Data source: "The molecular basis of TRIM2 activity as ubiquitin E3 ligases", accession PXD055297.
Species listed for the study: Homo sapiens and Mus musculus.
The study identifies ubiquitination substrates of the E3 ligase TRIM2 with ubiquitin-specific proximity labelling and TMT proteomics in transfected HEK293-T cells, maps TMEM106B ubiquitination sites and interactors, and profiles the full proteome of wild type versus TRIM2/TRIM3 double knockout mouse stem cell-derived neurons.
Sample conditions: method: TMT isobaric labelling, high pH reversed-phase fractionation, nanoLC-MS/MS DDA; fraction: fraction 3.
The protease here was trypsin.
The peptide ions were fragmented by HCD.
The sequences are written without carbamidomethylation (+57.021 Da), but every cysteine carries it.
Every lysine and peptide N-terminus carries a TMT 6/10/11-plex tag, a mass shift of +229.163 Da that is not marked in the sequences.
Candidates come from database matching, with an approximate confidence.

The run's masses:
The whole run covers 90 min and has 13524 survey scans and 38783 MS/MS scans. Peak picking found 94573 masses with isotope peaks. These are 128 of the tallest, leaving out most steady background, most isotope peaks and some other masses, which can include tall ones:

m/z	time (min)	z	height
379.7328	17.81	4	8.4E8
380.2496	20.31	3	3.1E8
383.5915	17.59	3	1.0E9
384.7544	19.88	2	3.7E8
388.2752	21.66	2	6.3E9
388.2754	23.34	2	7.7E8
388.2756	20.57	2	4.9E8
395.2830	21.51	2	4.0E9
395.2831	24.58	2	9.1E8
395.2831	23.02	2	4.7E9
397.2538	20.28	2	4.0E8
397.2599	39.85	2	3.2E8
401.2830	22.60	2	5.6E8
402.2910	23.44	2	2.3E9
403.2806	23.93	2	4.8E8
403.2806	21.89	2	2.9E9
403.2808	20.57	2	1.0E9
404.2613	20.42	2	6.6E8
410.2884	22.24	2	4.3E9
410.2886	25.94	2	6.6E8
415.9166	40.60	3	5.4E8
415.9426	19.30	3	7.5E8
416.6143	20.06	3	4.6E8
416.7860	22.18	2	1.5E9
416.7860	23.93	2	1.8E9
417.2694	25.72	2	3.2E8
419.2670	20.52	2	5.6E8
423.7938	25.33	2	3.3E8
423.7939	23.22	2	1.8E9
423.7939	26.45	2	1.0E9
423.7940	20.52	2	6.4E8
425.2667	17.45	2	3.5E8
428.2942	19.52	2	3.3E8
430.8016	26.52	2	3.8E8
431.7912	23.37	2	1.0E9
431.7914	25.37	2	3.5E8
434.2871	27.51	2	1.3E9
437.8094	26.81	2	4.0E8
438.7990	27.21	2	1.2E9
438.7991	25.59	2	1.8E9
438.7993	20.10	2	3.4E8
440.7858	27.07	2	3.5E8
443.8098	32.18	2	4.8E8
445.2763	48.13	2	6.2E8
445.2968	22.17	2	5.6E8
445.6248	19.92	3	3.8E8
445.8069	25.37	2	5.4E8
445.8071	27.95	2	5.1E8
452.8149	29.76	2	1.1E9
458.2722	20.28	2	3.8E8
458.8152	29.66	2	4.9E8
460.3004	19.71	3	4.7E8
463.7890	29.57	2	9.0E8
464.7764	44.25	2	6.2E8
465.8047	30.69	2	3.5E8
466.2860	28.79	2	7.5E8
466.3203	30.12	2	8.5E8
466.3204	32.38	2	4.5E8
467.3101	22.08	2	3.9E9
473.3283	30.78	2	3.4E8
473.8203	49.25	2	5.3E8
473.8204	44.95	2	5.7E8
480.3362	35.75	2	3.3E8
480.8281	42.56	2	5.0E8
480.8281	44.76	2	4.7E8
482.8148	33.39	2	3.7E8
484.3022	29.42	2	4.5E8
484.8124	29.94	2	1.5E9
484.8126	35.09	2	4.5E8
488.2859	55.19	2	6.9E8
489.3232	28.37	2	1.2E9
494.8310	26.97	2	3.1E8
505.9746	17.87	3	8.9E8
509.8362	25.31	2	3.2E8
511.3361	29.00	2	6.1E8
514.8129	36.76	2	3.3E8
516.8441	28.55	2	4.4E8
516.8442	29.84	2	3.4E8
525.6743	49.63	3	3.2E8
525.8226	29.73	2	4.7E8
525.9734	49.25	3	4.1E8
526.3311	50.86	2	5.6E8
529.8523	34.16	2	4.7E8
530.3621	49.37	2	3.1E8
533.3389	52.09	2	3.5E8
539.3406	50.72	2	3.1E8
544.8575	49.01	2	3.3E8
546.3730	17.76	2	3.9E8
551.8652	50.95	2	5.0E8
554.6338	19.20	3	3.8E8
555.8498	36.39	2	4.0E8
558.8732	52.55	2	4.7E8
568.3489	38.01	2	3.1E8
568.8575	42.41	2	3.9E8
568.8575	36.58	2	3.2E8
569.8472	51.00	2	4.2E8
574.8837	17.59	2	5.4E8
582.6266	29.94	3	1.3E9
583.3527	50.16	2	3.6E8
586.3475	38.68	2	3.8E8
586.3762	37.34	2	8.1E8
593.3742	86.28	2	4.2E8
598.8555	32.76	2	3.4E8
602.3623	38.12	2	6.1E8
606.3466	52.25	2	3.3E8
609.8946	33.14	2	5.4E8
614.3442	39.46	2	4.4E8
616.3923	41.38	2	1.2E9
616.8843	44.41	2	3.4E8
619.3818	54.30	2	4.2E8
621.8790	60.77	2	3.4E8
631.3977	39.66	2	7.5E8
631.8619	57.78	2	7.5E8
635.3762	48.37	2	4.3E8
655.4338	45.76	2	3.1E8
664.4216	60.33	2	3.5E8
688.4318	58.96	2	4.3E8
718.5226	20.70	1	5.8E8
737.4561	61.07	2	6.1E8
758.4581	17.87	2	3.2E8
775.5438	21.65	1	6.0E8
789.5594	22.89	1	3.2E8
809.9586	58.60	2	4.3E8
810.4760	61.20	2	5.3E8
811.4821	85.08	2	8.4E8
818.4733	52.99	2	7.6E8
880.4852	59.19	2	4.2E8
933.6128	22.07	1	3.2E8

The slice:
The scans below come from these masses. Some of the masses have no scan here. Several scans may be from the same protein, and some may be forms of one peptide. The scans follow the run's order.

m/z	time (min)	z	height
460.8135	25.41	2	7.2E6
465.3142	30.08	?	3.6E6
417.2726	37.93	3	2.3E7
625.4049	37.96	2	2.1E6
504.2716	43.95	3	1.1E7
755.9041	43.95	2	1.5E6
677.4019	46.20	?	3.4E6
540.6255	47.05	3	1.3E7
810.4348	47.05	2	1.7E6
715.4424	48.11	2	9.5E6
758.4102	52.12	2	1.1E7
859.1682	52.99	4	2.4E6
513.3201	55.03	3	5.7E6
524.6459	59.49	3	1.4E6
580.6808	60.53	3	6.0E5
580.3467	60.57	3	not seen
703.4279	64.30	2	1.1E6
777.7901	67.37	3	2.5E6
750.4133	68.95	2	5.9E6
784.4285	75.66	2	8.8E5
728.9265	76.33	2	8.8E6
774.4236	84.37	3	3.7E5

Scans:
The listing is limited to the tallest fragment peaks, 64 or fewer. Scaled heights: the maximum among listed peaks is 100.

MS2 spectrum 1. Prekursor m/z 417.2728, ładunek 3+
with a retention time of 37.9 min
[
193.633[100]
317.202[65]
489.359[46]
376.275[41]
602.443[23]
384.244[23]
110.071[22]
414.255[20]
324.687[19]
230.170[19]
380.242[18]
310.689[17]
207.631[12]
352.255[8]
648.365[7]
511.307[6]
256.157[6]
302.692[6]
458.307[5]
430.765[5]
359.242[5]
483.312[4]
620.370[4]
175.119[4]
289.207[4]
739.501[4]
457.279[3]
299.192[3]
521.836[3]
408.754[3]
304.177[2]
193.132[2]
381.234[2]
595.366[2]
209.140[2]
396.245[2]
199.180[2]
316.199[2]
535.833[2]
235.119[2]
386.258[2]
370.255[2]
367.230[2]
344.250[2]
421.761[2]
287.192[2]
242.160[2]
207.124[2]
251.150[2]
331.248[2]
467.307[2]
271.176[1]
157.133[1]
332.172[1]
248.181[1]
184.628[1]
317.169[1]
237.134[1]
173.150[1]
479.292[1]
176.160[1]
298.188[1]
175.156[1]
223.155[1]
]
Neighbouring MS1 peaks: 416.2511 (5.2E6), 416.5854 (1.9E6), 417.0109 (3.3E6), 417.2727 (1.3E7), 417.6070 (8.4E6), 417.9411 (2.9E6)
Assignment: SPPHLIK - very likely, 95%
Annotated peaks: 376.28: y1 | 489.36: y2 | 602.44: y3 | 739.50: y4 | 370.26: y4(2+) | 467.31: y6(2+) | 317.20: b1 | 414.26: b2 | 511.31: b3 | 648.37: b4 | 324.69: b4(2+) | 396.25: b2-H2O | 289.21: a1 | 386.26: a2 | 483.31: a3 | 620.37: a4 | 207.12: PH-CO internal | 223.16: HL-CO internal | 235.12: PH internal | 251.15: HL internal | 332.17: PPH internal | 110.07: immonium H | 230.17: whole tag

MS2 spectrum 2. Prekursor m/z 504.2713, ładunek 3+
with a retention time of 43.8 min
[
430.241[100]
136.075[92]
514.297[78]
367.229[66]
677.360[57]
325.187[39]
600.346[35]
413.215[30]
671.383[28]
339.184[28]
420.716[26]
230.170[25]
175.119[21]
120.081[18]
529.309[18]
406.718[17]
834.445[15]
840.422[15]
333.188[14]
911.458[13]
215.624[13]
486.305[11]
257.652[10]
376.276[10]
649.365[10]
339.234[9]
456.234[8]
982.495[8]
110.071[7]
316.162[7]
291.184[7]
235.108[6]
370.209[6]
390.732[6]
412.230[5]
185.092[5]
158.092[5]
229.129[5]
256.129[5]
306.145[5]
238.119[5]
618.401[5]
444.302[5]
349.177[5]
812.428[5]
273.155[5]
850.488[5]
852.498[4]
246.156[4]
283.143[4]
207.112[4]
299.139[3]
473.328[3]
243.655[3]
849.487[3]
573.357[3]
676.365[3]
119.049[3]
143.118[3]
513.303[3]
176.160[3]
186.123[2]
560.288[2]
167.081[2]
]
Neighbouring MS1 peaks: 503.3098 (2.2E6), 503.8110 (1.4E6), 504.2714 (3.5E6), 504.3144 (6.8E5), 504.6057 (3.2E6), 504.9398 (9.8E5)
Assignment: HFYYAAVPSAR - near certain, 99%
Annotated peaks: 175.12: y1 | 246.16: y2 | 333.19: y3 | 430.24: y4 | 215.62: y4(2+) | 529.31: y5 | 600.35: y6 | 671.38: y7 | 834.45: y8 | 367.23: b1 | 514.30: b2 | 257.65: b2(2+) | 677.36: b3 | 339.18: b3(2+) | 840.42: b4 | 420.72: b4(2+) | 911.46: b5 | 456.23: b5(2+) | 982.50: b6 | 158.09: y1-NH3 | 229.13: y2-NH3 | 316.16: y3-NH3 | 412.23: y4-H2O | 413.22: y4-NH3 | 207.11: y4-NH3(2+) | 339.23: a1 | 486.31: a2 | 649.37: a3 | 812.43: a4 | 167.08: PS-H2O internal | 185.09: PS internal | 235.11: YA internal | 238.12: PSA-H2O internal | 256.13: PSA internal | 306.15: YAA internal | 110.07: immonium H | 120.08: immonium F | 136.08: immonium Y | 230.17: whole tag

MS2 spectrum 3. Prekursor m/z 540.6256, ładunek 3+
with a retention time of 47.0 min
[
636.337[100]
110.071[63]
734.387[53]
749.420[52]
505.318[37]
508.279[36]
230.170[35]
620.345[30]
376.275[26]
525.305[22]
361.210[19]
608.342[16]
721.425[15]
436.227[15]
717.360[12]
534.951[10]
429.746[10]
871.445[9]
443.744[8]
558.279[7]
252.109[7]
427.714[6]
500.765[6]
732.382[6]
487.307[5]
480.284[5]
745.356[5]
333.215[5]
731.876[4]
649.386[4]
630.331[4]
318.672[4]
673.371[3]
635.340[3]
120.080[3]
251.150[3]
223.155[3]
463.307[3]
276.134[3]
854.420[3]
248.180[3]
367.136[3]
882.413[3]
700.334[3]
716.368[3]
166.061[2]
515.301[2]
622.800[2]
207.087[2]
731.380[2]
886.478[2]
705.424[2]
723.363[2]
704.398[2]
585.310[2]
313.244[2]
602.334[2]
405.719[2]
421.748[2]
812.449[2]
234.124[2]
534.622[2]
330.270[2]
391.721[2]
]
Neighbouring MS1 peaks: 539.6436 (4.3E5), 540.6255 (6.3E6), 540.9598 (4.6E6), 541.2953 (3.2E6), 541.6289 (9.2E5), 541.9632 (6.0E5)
Assignment: MFQLHNDEK - near certain, 99%
Annotated peaks: 376.28: y1 | 505.32: y2 | 620.35: y3 | 734.39: y4 | 871.45: y5 | 436.23: y5(2+) | 630.33: y8(2+) | 361.21: b1 | 508.28: b2 | 636.34: b3 | 749.42: b4 | 886.48: b5 | 443.74: b5(2+) | 500.77: b6(2+) | 558.28: b7(2+) | 622.80: b8(2+) | 487.31: y2-H2O | 602.33: y3-H2O | 717.36: y4-NH3 | 854.42: y5-NH3 | 427.71: y5-NH3(2+) | 333.22: a1 | 480.28: a2 | 608.34: a3 | 721.43: a4 | 534.62: parent-H2O(3+) | 534.95: parent-NH3(3+) | 223.16: LH-CO internal | 251.15: LH internal | 252.11: HN internal | 276.13: FQ internal | 367.14: HND internal | 110.07: immonium H | 120.08: immonium F | 230.17: whole tag

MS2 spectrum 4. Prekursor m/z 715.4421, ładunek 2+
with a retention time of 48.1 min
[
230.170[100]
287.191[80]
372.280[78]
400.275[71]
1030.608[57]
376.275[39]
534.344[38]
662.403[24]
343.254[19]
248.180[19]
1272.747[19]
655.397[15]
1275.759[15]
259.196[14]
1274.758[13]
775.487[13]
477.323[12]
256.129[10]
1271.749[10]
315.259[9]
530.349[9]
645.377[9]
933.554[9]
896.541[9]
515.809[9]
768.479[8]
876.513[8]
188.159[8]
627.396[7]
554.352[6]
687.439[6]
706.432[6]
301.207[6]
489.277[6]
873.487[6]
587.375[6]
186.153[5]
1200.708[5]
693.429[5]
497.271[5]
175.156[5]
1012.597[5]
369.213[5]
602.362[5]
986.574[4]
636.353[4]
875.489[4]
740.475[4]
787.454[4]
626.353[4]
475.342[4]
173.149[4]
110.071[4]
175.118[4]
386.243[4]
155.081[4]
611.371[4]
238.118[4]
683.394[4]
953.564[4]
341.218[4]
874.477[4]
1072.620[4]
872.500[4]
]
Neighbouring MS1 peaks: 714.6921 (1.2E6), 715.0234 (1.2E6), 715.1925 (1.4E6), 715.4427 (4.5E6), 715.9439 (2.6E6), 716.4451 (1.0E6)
Assignment: GLPGTLQGTK - near certain, 99%
Annotated peaks: 376.28: y1 | 477.32: y2 | 534.34: y3 | 662.40: y4 | 775.49: y5 | 933.55: y7 | 1030.61: y8 | 515.81: y8(2+) | 287.19: b1 | 400.28: b2 | 554.35: b4 | 655.40: b5 | 768.48: b6 | 896.54: b7 | 953.56: b8 | 645.38: y4-NH3 | 1012.60: y8-H2O | 259.20: a1 | 372.28: a2 | 706.43: parent-H2O(2+) | 155.08: PG internal | 238.12: PGT-H2O internal | 256.13: PGT internal | 369.21: LPGT internal | 497.27: PGTLQ internal | 230.17: whole tag

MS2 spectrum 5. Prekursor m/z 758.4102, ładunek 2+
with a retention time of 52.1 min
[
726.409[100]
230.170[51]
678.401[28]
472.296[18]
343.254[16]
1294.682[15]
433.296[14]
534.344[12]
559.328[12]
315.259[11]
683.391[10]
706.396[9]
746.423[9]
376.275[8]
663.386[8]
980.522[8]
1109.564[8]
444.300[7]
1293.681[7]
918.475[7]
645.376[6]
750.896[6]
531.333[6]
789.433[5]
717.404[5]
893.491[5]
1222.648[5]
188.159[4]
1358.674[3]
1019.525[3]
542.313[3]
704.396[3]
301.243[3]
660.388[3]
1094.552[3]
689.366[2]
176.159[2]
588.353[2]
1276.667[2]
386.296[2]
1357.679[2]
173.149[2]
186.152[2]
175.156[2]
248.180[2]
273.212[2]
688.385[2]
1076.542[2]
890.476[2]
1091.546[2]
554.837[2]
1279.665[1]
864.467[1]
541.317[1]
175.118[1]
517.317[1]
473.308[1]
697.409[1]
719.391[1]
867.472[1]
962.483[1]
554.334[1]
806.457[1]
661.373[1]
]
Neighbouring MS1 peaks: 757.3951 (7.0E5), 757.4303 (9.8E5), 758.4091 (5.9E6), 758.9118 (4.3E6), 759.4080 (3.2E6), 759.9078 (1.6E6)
Assignment: LESFM[+15.9949]ETGK - near certain, 99%
Annotated peaks: 376.28: y1 | 433.30: y2 | 534.34: y3 | 663.39: y4 | 343.25: b1 | 472.30: b2 | 559.33: b3 | 706.40: b4 | 517.32: y3-NH3 | 645.38: y4-H2O | 746.42: y5-CH4SO | 893.49: y6-CH4SO | 980.52: y7-CH4SO | 1109.56: y8-CH4SO | 541.32: b3-H2O | 688.39: b4-H2O | 789.43: b5-CH4SO | 918.48: b6-CH4SO | 1019.53: b7-CH4SO | 1076.54: b8-CH4SO | 315.26: a1 | 444.30: a2 | 531.33: a3 | 678.40: a4 | 726.41: parent-CH4SO(2+) | 230.17: whole tag

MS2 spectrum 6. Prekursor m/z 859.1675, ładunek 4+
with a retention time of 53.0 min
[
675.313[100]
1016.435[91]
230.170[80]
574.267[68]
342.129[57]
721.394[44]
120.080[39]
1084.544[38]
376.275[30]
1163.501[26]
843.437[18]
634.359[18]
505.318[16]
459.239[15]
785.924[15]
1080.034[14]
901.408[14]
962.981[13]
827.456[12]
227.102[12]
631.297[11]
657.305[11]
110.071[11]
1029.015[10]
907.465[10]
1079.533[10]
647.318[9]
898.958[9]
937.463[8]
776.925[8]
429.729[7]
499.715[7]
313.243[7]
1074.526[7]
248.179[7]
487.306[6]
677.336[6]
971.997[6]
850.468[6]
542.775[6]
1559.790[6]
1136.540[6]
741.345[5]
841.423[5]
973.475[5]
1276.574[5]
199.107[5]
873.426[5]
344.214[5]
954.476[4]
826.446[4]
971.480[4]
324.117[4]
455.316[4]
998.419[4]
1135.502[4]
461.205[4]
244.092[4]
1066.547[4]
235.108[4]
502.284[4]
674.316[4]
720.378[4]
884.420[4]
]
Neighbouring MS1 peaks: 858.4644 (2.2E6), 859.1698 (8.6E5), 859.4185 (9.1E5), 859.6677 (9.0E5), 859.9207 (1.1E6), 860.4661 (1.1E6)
Assignment: NDDTPEDFLTDQQDEKPEHSEEK - near certain, 99%
Annotated peaks: 376.28: y1 | 505.32: y2 | 634.36: y3 | 721.39: y4 | 429.73: y5(2+) | 1084.54: y7 | 542.78: y7(2+) | 785.92: y9(2+) | 843.44: y10(2+) | 907.47: y11(2+) | 1029.02: y13(2+) | 1079.53: y14(2+) | 344.21: b1 | 459.24: b2 | 574.27: b3 | 675.31: b4 | 901.41: b6 | 1016.44: b7 | 1163.50: b8 | 1276.57: b9 | 487.31: y2-H2O | 841.42: y5-NH3 | 776.93: y9-H2O(2+) | 898.96: y11-NH3(2+) | 962.98: y12-NH3(2+) | 657.31: b4-H2O | 998.42: b7-H2O | 647.32: a4 | 1135.50: a8 | 199.11: TP internal | 227.10: PE internal | 244.09: DQ internal | 324.12: PED-H2O internal | 342.13: PED internal | 455.32: KP internal | 110.07: immonium H | 120.08: immonium F | 230.17: whole tag | 1080.03: y14(2+) 13C

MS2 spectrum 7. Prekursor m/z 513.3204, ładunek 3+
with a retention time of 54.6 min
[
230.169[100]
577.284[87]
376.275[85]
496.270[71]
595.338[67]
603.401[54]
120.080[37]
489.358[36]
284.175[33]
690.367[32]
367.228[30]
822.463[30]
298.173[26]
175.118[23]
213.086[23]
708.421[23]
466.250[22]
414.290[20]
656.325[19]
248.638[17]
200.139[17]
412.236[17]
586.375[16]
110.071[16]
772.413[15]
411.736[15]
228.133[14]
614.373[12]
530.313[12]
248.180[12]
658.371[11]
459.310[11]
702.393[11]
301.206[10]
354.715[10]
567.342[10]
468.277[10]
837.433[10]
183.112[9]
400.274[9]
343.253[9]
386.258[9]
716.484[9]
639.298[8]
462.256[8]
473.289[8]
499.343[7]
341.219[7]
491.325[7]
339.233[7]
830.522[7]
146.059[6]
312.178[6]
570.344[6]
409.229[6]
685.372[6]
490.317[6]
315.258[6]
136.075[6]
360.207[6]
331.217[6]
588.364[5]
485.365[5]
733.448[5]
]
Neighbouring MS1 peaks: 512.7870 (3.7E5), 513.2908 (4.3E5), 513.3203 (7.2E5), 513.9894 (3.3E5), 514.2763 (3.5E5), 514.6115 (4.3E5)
Assignment: HEVININLK - near certain, 99%
Annotated peaks: 376.28: y1 | 489.36: y2 | 603.40: y3 | 716.48: y4 | 830.52: y5 | 367.23: b1 | 496.27: b2 | 248.64: b2(2+) | 595.34: b3 | 298.17: b3(2+) | 708.42: b4 | 354.72: b4(2+) | 822.46: b5 | 411.74: b5(2+) | 468.28: b6(2+) | 339.23: a1 | 567.34: a3 | 200.14: IN-CO internal | 228.13: IN internal | 341.22: INI internal | 110.07: immonium H | 230.17: whole tag

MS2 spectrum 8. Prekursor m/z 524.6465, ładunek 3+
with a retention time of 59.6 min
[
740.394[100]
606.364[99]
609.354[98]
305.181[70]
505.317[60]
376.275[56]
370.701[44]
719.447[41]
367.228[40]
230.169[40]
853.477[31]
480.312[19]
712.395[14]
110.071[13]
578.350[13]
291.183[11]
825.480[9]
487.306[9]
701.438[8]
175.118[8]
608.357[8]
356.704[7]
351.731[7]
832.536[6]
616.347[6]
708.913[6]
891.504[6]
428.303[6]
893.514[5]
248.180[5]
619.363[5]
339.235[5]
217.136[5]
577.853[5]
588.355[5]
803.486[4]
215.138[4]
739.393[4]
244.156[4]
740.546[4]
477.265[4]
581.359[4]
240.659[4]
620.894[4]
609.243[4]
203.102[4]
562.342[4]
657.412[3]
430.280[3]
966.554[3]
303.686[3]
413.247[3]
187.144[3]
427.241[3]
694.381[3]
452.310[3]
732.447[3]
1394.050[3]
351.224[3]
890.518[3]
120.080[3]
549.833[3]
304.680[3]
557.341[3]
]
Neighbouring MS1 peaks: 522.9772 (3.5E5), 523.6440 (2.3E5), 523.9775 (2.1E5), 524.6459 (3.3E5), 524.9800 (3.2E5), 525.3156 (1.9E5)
Assignment: HIEMILTEK - near certain, 99%
Annotated peaks: 376.28: y1 | 505.32: y2 | 606.36: y3 | 303.69: y3(2+) | 719.45: y4 | 832.54: y5 | 367.23: b1 | 480.31: b2 | 240.66: b2(2+) | 609.35: b3 | 305.18: b3(2+) | 740.39: b4 | 370.70: b4(2+) | 853.48: b5 | 427.24: b5(2+) | 966.55: b6 | 487.31: y2-H2O | 244.16: y2-H2O(2+) | 588.36: y3-H2O | 701.44: y4-H2O | 351.22: y4-H2O(2+) | 339.24: a1 | 581.36: a3 | 712.40: a4 | 825.48: a5 | 187.14: LT-CO internal | 215.14: LT internal | 110.07: immonium H | 230.17: whole tag

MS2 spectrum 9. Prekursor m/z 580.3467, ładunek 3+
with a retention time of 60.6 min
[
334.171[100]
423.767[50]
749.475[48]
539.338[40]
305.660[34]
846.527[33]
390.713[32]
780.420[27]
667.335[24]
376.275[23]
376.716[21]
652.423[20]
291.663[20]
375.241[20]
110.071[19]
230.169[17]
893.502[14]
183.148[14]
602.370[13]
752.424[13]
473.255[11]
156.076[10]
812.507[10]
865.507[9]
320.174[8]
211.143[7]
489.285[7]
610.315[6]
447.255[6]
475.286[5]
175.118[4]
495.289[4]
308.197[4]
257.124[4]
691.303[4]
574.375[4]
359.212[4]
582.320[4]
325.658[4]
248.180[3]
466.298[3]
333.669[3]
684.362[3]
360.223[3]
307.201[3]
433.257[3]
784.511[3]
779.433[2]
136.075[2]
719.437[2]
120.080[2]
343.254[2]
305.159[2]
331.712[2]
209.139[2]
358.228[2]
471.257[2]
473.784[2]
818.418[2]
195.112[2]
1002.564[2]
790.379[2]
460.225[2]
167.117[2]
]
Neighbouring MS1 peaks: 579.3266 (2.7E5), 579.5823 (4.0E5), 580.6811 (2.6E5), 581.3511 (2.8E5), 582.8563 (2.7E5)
Assignment: ENHGLLPPLYK - near certain, 99%
Annotated peaks: 376.28: y1 | 539.34: y2 | 652.42: y3 | 749.48: y4 | 375.24: y4(2+) | 846.53: y5 | 423.77: y5(2+) | 359.21: b1 | 473.26: b2 | 610.32: b3 | 305.66: b3(2+) | 667.34: b4 | 334.17: b4(2+) | 780.42: b5 | 390.71: b5(2+) | 893.50: b6 | 447.26: b6(2+) | 325.66: b4-NH3(2+) | 582.32: a3 | 752.42: a5 | 865.51: a6 | 167.12: PP-CO internal | 183.15: LP-CO internal | 195.11: PP internal | 211.14: LP internal | 308.20: LPP internal | 471.26: PPLY internal | 110.07: immonium H | 136.08: immonium Y | 230.17: whole tag

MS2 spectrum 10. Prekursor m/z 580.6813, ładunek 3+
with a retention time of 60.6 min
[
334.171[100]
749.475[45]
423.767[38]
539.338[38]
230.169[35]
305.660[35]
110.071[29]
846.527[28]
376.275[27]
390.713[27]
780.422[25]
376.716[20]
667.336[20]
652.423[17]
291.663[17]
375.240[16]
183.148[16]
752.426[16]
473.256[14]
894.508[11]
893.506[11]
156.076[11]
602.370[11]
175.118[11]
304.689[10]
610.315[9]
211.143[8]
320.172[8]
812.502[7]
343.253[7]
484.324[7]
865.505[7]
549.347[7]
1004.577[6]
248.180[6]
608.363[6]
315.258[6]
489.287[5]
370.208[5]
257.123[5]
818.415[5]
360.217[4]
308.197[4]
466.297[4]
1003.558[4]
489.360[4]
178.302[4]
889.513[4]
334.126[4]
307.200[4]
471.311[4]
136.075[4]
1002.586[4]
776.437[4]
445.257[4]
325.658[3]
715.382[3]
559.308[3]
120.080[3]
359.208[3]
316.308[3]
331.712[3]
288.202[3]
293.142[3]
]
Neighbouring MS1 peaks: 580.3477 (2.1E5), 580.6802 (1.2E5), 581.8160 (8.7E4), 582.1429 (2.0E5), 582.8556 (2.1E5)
Assignment: ENHGLLPPLYK with an M+1 precursor - near certain, 99%
Annotated peaks: 376.28: y1 | 539.34: y2 | 652.42: y3 | 749.48: y4 | 375.24: y4(2+) | 846.53: y5 | 423.77: y5(2+) | 473.26: b2 | 610.32: b3 | 305.66: b3(2+) | 667.34: b4 | 334.17: b4(2+) | 780.42: b5 | 390.71: b5(2+) | 893.51: b6 | 325.66: b4-NH3(2+) | 445.26: a2 | 752.43: a5 | 865.51: a6 | 183.15: LP-CO internal | 211.14: LP internal | 308.20: LPP internal | 110.07: immonium H | 136.08: immonium Y | 230.17: whole tag | 894.51: b6 13C

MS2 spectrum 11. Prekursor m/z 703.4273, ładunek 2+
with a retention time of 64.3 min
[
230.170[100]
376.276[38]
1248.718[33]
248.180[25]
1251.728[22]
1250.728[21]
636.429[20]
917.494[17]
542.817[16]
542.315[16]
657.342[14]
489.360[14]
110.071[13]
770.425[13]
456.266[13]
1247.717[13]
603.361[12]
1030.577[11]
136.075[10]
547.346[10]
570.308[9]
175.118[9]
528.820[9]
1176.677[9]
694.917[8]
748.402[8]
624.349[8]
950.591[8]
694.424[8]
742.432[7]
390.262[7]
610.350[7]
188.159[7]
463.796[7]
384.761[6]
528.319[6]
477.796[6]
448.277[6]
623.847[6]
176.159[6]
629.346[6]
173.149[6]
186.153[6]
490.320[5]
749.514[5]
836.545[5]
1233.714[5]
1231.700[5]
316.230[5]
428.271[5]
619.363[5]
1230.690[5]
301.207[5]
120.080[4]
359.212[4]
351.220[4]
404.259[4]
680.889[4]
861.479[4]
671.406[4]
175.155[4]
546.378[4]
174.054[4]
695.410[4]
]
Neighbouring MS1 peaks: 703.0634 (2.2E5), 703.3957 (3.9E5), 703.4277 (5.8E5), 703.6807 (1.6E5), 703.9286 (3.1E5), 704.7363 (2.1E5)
Assignment: PENSIFLK - near certain, 99%
Annotated peaks: 376.28: y1 | 489.36: y2 | 636.43: y3 | 749.51: y4 | 836.55: y5 | 950.59: y6 | 456.27: b2 | 570.31: b3 | 657.34: b4 | 770.43: b5 | 917.49: b6 | 1030.58: b7 | 428.27: a2 | 542.32: a3 | 629.35: a4 | 742.43: a5 | 694.42: parent-H2O(2+) | 694.92: parent-NH3(2+) | 120.08: immonium F | 230.17: whole tag

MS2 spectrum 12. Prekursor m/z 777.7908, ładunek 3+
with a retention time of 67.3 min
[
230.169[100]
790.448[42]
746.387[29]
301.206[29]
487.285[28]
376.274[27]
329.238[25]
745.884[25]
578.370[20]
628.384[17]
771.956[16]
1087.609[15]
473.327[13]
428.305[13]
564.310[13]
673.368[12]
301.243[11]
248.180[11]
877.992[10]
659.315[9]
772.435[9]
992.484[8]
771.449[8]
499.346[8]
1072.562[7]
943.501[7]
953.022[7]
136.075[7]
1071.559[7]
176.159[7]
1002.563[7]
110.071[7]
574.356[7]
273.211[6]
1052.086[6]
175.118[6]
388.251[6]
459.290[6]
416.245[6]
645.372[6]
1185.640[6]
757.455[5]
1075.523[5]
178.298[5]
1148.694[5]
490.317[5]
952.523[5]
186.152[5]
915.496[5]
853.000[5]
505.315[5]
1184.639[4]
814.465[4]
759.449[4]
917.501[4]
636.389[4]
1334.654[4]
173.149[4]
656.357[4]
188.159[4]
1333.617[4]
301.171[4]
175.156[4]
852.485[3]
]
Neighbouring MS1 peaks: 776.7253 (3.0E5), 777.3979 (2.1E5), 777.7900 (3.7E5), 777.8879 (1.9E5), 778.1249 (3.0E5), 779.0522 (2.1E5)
Assignment: VVAEWEQIKPDTTK - near certain, 99%
Annotated peaks: 376.27: y1 | 578.37: y3 | 790.45: y5 | 574.36: y6(2+) | 759.45: y9(2+) | 852.49: y10(2+) | 952.52: y12(2+) | 329.24: b1 | 428.31: b2 | 499.35: b3 | 628.38: b4 | 814.47: b5 | 943.50: b6 | 1071.56: b7 | 1184.64: b8 | 771.45: b9(2+) | 772.44: y5-H2O | 301.24: a1 | 230.17: whole tag | 953.02: y12(2+) 13C | 1072.56: b7 13C | 1185.64: b8 13C

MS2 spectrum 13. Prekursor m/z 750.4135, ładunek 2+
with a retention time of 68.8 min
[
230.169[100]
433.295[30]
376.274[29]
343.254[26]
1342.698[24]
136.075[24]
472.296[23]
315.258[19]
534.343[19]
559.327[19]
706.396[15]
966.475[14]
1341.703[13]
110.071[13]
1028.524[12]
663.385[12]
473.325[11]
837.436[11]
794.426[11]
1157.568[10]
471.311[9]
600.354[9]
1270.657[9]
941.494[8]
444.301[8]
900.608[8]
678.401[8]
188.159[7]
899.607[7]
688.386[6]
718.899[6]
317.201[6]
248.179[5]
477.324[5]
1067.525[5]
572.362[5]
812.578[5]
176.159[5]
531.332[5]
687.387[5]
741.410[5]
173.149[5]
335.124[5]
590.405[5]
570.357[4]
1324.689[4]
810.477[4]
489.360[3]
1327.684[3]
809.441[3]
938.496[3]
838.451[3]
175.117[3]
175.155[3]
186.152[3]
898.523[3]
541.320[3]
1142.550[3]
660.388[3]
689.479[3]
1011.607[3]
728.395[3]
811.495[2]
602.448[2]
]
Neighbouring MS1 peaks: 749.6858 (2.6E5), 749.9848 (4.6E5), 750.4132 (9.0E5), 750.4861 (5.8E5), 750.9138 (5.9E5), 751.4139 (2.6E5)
Relative to scan 5, this peptide measures about 15.99 Da lighter. Shared peaks include scan 5's b1, b2, b3, b4, y1, y2, y3 and y4.
Assignment: LESFMETGK - near certain, 99%
Annotated peaks: 376.27: y1 | 433.30: y2 | 534.34: y3 | 663.39: y4 | 794.43: y5 | 941.49: y6 | 1028.52: y7 | 1157.57: y8 | 343.25: b1 | 472.30: b2 | 559.33: b3 | 706.40: b4 | 837.44: b5 | 966.48: b6 | 1067.53: b7 | 541.32: b3-H2O | 688.39: b4-H2O | 315.26: a1 | 444.30: a2 | 531.33: a3 | 678.40: a4 | 809.44: a5 | 741.41: parent-H2O(2+) | 230.17: whole tag

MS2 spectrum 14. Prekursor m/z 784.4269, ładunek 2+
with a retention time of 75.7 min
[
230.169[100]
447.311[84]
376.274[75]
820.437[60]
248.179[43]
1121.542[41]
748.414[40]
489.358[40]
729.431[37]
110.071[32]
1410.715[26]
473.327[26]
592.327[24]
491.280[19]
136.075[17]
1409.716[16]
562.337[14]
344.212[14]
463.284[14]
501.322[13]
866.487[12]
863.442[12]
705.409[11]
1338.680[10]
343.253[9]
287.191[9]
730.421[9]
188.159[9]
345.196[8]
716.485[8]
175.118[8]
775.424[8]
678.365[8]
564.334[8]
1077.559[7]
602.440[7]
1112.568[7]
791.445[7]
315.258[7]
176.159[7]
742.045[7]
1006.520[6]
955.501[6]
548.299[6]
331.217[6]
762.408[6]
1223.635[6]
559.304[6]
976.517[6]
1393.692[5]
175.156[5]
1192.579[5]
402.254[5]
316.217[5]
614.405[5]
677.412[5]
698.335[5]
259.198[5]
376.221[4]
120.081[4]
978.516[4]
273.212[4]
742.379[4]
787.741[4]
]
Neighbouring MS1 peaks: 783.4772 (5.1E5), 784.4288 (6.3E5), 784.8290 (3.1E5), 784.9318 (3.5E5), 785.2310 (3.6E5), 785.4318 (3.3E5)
Assignment: GGFTLDWDAK - near certain, 99%
Annotated peaks: 376.27: y1 | 447.31: y2 | 562.34: y3 | 748.41: y4 | 863.44: y5 | 976.52: y6 | 287.19: b1 | 344.21: b2 | 491.28: b3 | 592.33: b4 | 705.41: b5 | 820.44: b6 | 1006.52: b7 | 1121.54: b8 | 1192.58: b9 | 259.20: a1 | 316.22: a2 | 463.28: a3 | 564.33: a4 | 677.41: a5 | 978.52: a7 | 775.42: parent-H2O(2+) | 120.08: immonium F | 230.17: whole tag

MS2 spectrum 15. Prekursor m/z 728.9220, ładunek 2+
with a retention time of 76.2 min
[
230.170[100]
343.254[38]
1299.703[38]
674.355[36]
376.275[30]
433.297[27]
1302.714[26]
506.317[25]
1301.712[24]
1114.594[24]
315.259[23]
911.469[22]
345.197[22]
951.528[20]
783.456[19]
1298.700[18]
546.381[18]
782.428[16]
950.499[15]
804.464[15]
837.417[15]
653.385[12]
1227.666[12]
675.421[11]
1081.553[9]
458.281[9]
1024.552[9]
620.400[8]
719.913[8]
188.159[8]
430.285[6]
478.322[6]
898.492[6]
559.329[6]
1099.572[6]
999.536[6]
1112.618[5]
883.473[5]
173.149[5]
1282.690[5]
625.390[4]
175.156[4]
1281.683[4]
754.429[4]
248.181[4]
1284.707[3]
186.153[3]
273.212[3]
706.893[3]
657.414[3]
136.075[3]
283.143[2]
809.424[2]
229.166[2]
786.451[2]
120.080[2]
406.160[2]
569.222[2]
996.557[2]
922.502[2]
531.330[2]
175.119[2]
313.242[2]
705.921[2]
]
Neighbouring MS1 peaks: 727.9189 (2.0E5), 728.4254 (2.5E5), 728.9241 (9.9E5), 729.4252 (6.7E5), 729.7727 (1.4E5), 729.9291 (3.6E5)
Assignment: LYFEELGK - very likely, 90%
Annotated peaks: 376.28: y1 | 433.30: y2 | 546.38: y3 | 675.42: y4 | 804.46: y5 | 951.53: y6 | 1114.59: y7 | 343.25: b1 | 506.32: b2 | 653.39: b3 | 782.43: b4 | 911.47: b5 | 1024.55: b6 | 657.41: y4-H2O | 786.45: y5-H2O | 315.26: a1 | 478.32: a2 | 625.39: a3 | 754.43: a4 | 883.47: a5 | 996.56: a6 | 719.91: parent-H2O(2+) | 406.16: FEE internal | 569.22: YFEE internal | 120.08: immonium F | 136.08: immonium Y | 230.17: whole tag

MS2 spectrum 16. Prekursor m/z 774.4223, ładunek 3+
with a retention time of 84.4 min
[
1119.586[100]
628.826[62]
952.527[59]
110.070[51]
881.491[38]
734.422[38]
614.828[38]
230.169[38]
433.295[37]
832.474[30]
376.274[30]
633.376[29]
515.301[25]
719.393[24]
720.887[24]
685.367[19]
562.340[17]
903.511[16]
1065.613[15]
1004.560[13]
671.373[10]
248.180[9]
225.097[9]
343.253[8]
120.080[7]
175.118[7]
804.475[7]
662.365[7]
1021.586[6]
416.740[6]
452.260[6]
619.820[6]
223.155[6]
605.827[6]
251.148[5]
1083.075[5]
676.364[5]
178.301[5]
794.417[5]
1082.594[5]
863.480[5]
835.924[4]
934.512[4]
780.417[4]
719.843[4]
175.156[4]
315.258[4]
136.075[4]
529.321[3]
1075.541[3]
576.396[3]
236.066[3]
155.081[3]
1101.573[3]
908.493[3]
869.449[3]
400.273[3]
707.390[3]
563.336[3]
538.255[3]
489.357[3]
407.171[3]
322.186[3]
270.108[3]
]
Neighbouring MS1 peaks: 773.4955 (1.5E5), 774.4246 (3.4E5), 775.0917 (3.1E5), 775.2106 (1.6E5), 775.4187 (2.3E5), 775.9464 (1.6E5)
Assignment: IGDFGLATDHLAFTAEGK - near certain, 99%
Annotated peaks: 376.27: y1 | 433.30: y2 | 562.34: y3 | 633.38: y4 | 734.42: y5 | 881.49: y6 | 952.53: y7 | 1065.61: y8 | 343.25: b1 | 400.27: b2 | 515.30: b3 | 662.37: b4 | 719.39: b5 | 832.47: b6 | 903.51: b7 | 1004.56: b8 | 1119.59: b9 | 628.83: b10(2+) | 685.37: b11(2+) | 720.89: b12(2+) | 794.42: b13(2+) | 863.48: y6-H2O | 934.51: y7-H2O | 1101.57: b9-H2O | 619.82: b10-H2O(2+) | 676.36: b11-H2O(2+) | 315.26: a1 | 804.48: a6 | 223.16: HL-CO internal | 251.15: HL internal | 322.19: HLA internal | 110.07: immonium H | 120.08: immonium F | 230.17: whole tag

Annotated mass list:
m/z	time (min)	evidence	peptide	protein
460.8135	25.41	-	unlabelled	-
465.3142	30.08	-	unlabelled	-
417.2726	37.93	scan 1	SPPHLIK	Galnt2 (or a close relative)
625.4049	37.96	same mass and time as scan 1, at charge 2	SPPHLIK	Galnt2 (or a close relative)
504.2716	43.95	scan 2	HFYYAAVPSAR	Galnt2
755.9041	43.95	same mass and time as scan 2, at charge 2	HFYYAAVPSAR	Galnt2
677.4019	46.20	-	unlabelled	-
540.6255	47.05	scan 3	MFQLHNDEK	Acot9
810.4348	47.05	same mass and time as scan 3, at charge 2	MFQLHNDEK	Acot9
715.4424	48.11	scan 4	GLPGTLQGTK	Foxred1
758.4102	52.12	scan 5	LESFM[+15.9949]ETGK	Prkra
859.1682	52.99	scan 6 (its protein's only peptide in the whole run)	NDDTPEDFLTDQQDEKPEHSEEK	Surf2 (rests on one peptide)
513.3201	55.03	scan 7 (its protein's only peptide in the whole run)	HEVININLK	Gsto1 (or a close relative) (rests on one peptide)
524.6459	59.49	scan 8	HIEMILTEK	Rpl17
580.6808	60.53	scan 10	ENHGLLPPLYK with an M+1 precursor	Tmem130
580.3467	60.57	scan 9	ENHGLLPPLYK	Tmem130
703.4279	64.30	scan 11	PENSIFLK	Igf1r
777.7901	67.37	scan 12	VVAEWEQIKPDTTK	Tmem130
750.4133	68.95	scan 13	LESFMETGK	Prkra
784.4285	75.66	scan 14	GGFTLDWDAK	Foxred1
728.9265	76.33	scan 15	LYFEELGK	Galnt2
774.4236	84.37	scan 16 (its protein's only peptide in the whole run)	IGDFGLATDHLAFTAEGK	Eif2ak4 (rests on one peptide)

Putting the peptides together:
- Scans 1, 2 and 15: 3 peptides of Polypeptide N-acetylgalactosaminyltransferase 2 (Galnt2, Q6PB93). These scans cover residues 162-168, 315-322 and 393-403 of its 570 residues. 1 of the peptides could also come from a close relative.
- Scans 4 and 14: 2 peptides of FAD-dependent oxidoreductase domain-containing protein 1 (Foxred1, Q3TQB2). These scans cover residues 24-33 and 308-317 of its 487 residues.
- Scans 9, 10 and 12: 2 peptides of Transmembrane protein 130 (Tmem130, Q6NXM3). These scans cover residues 207-220 and 402-412 of its 419 residues.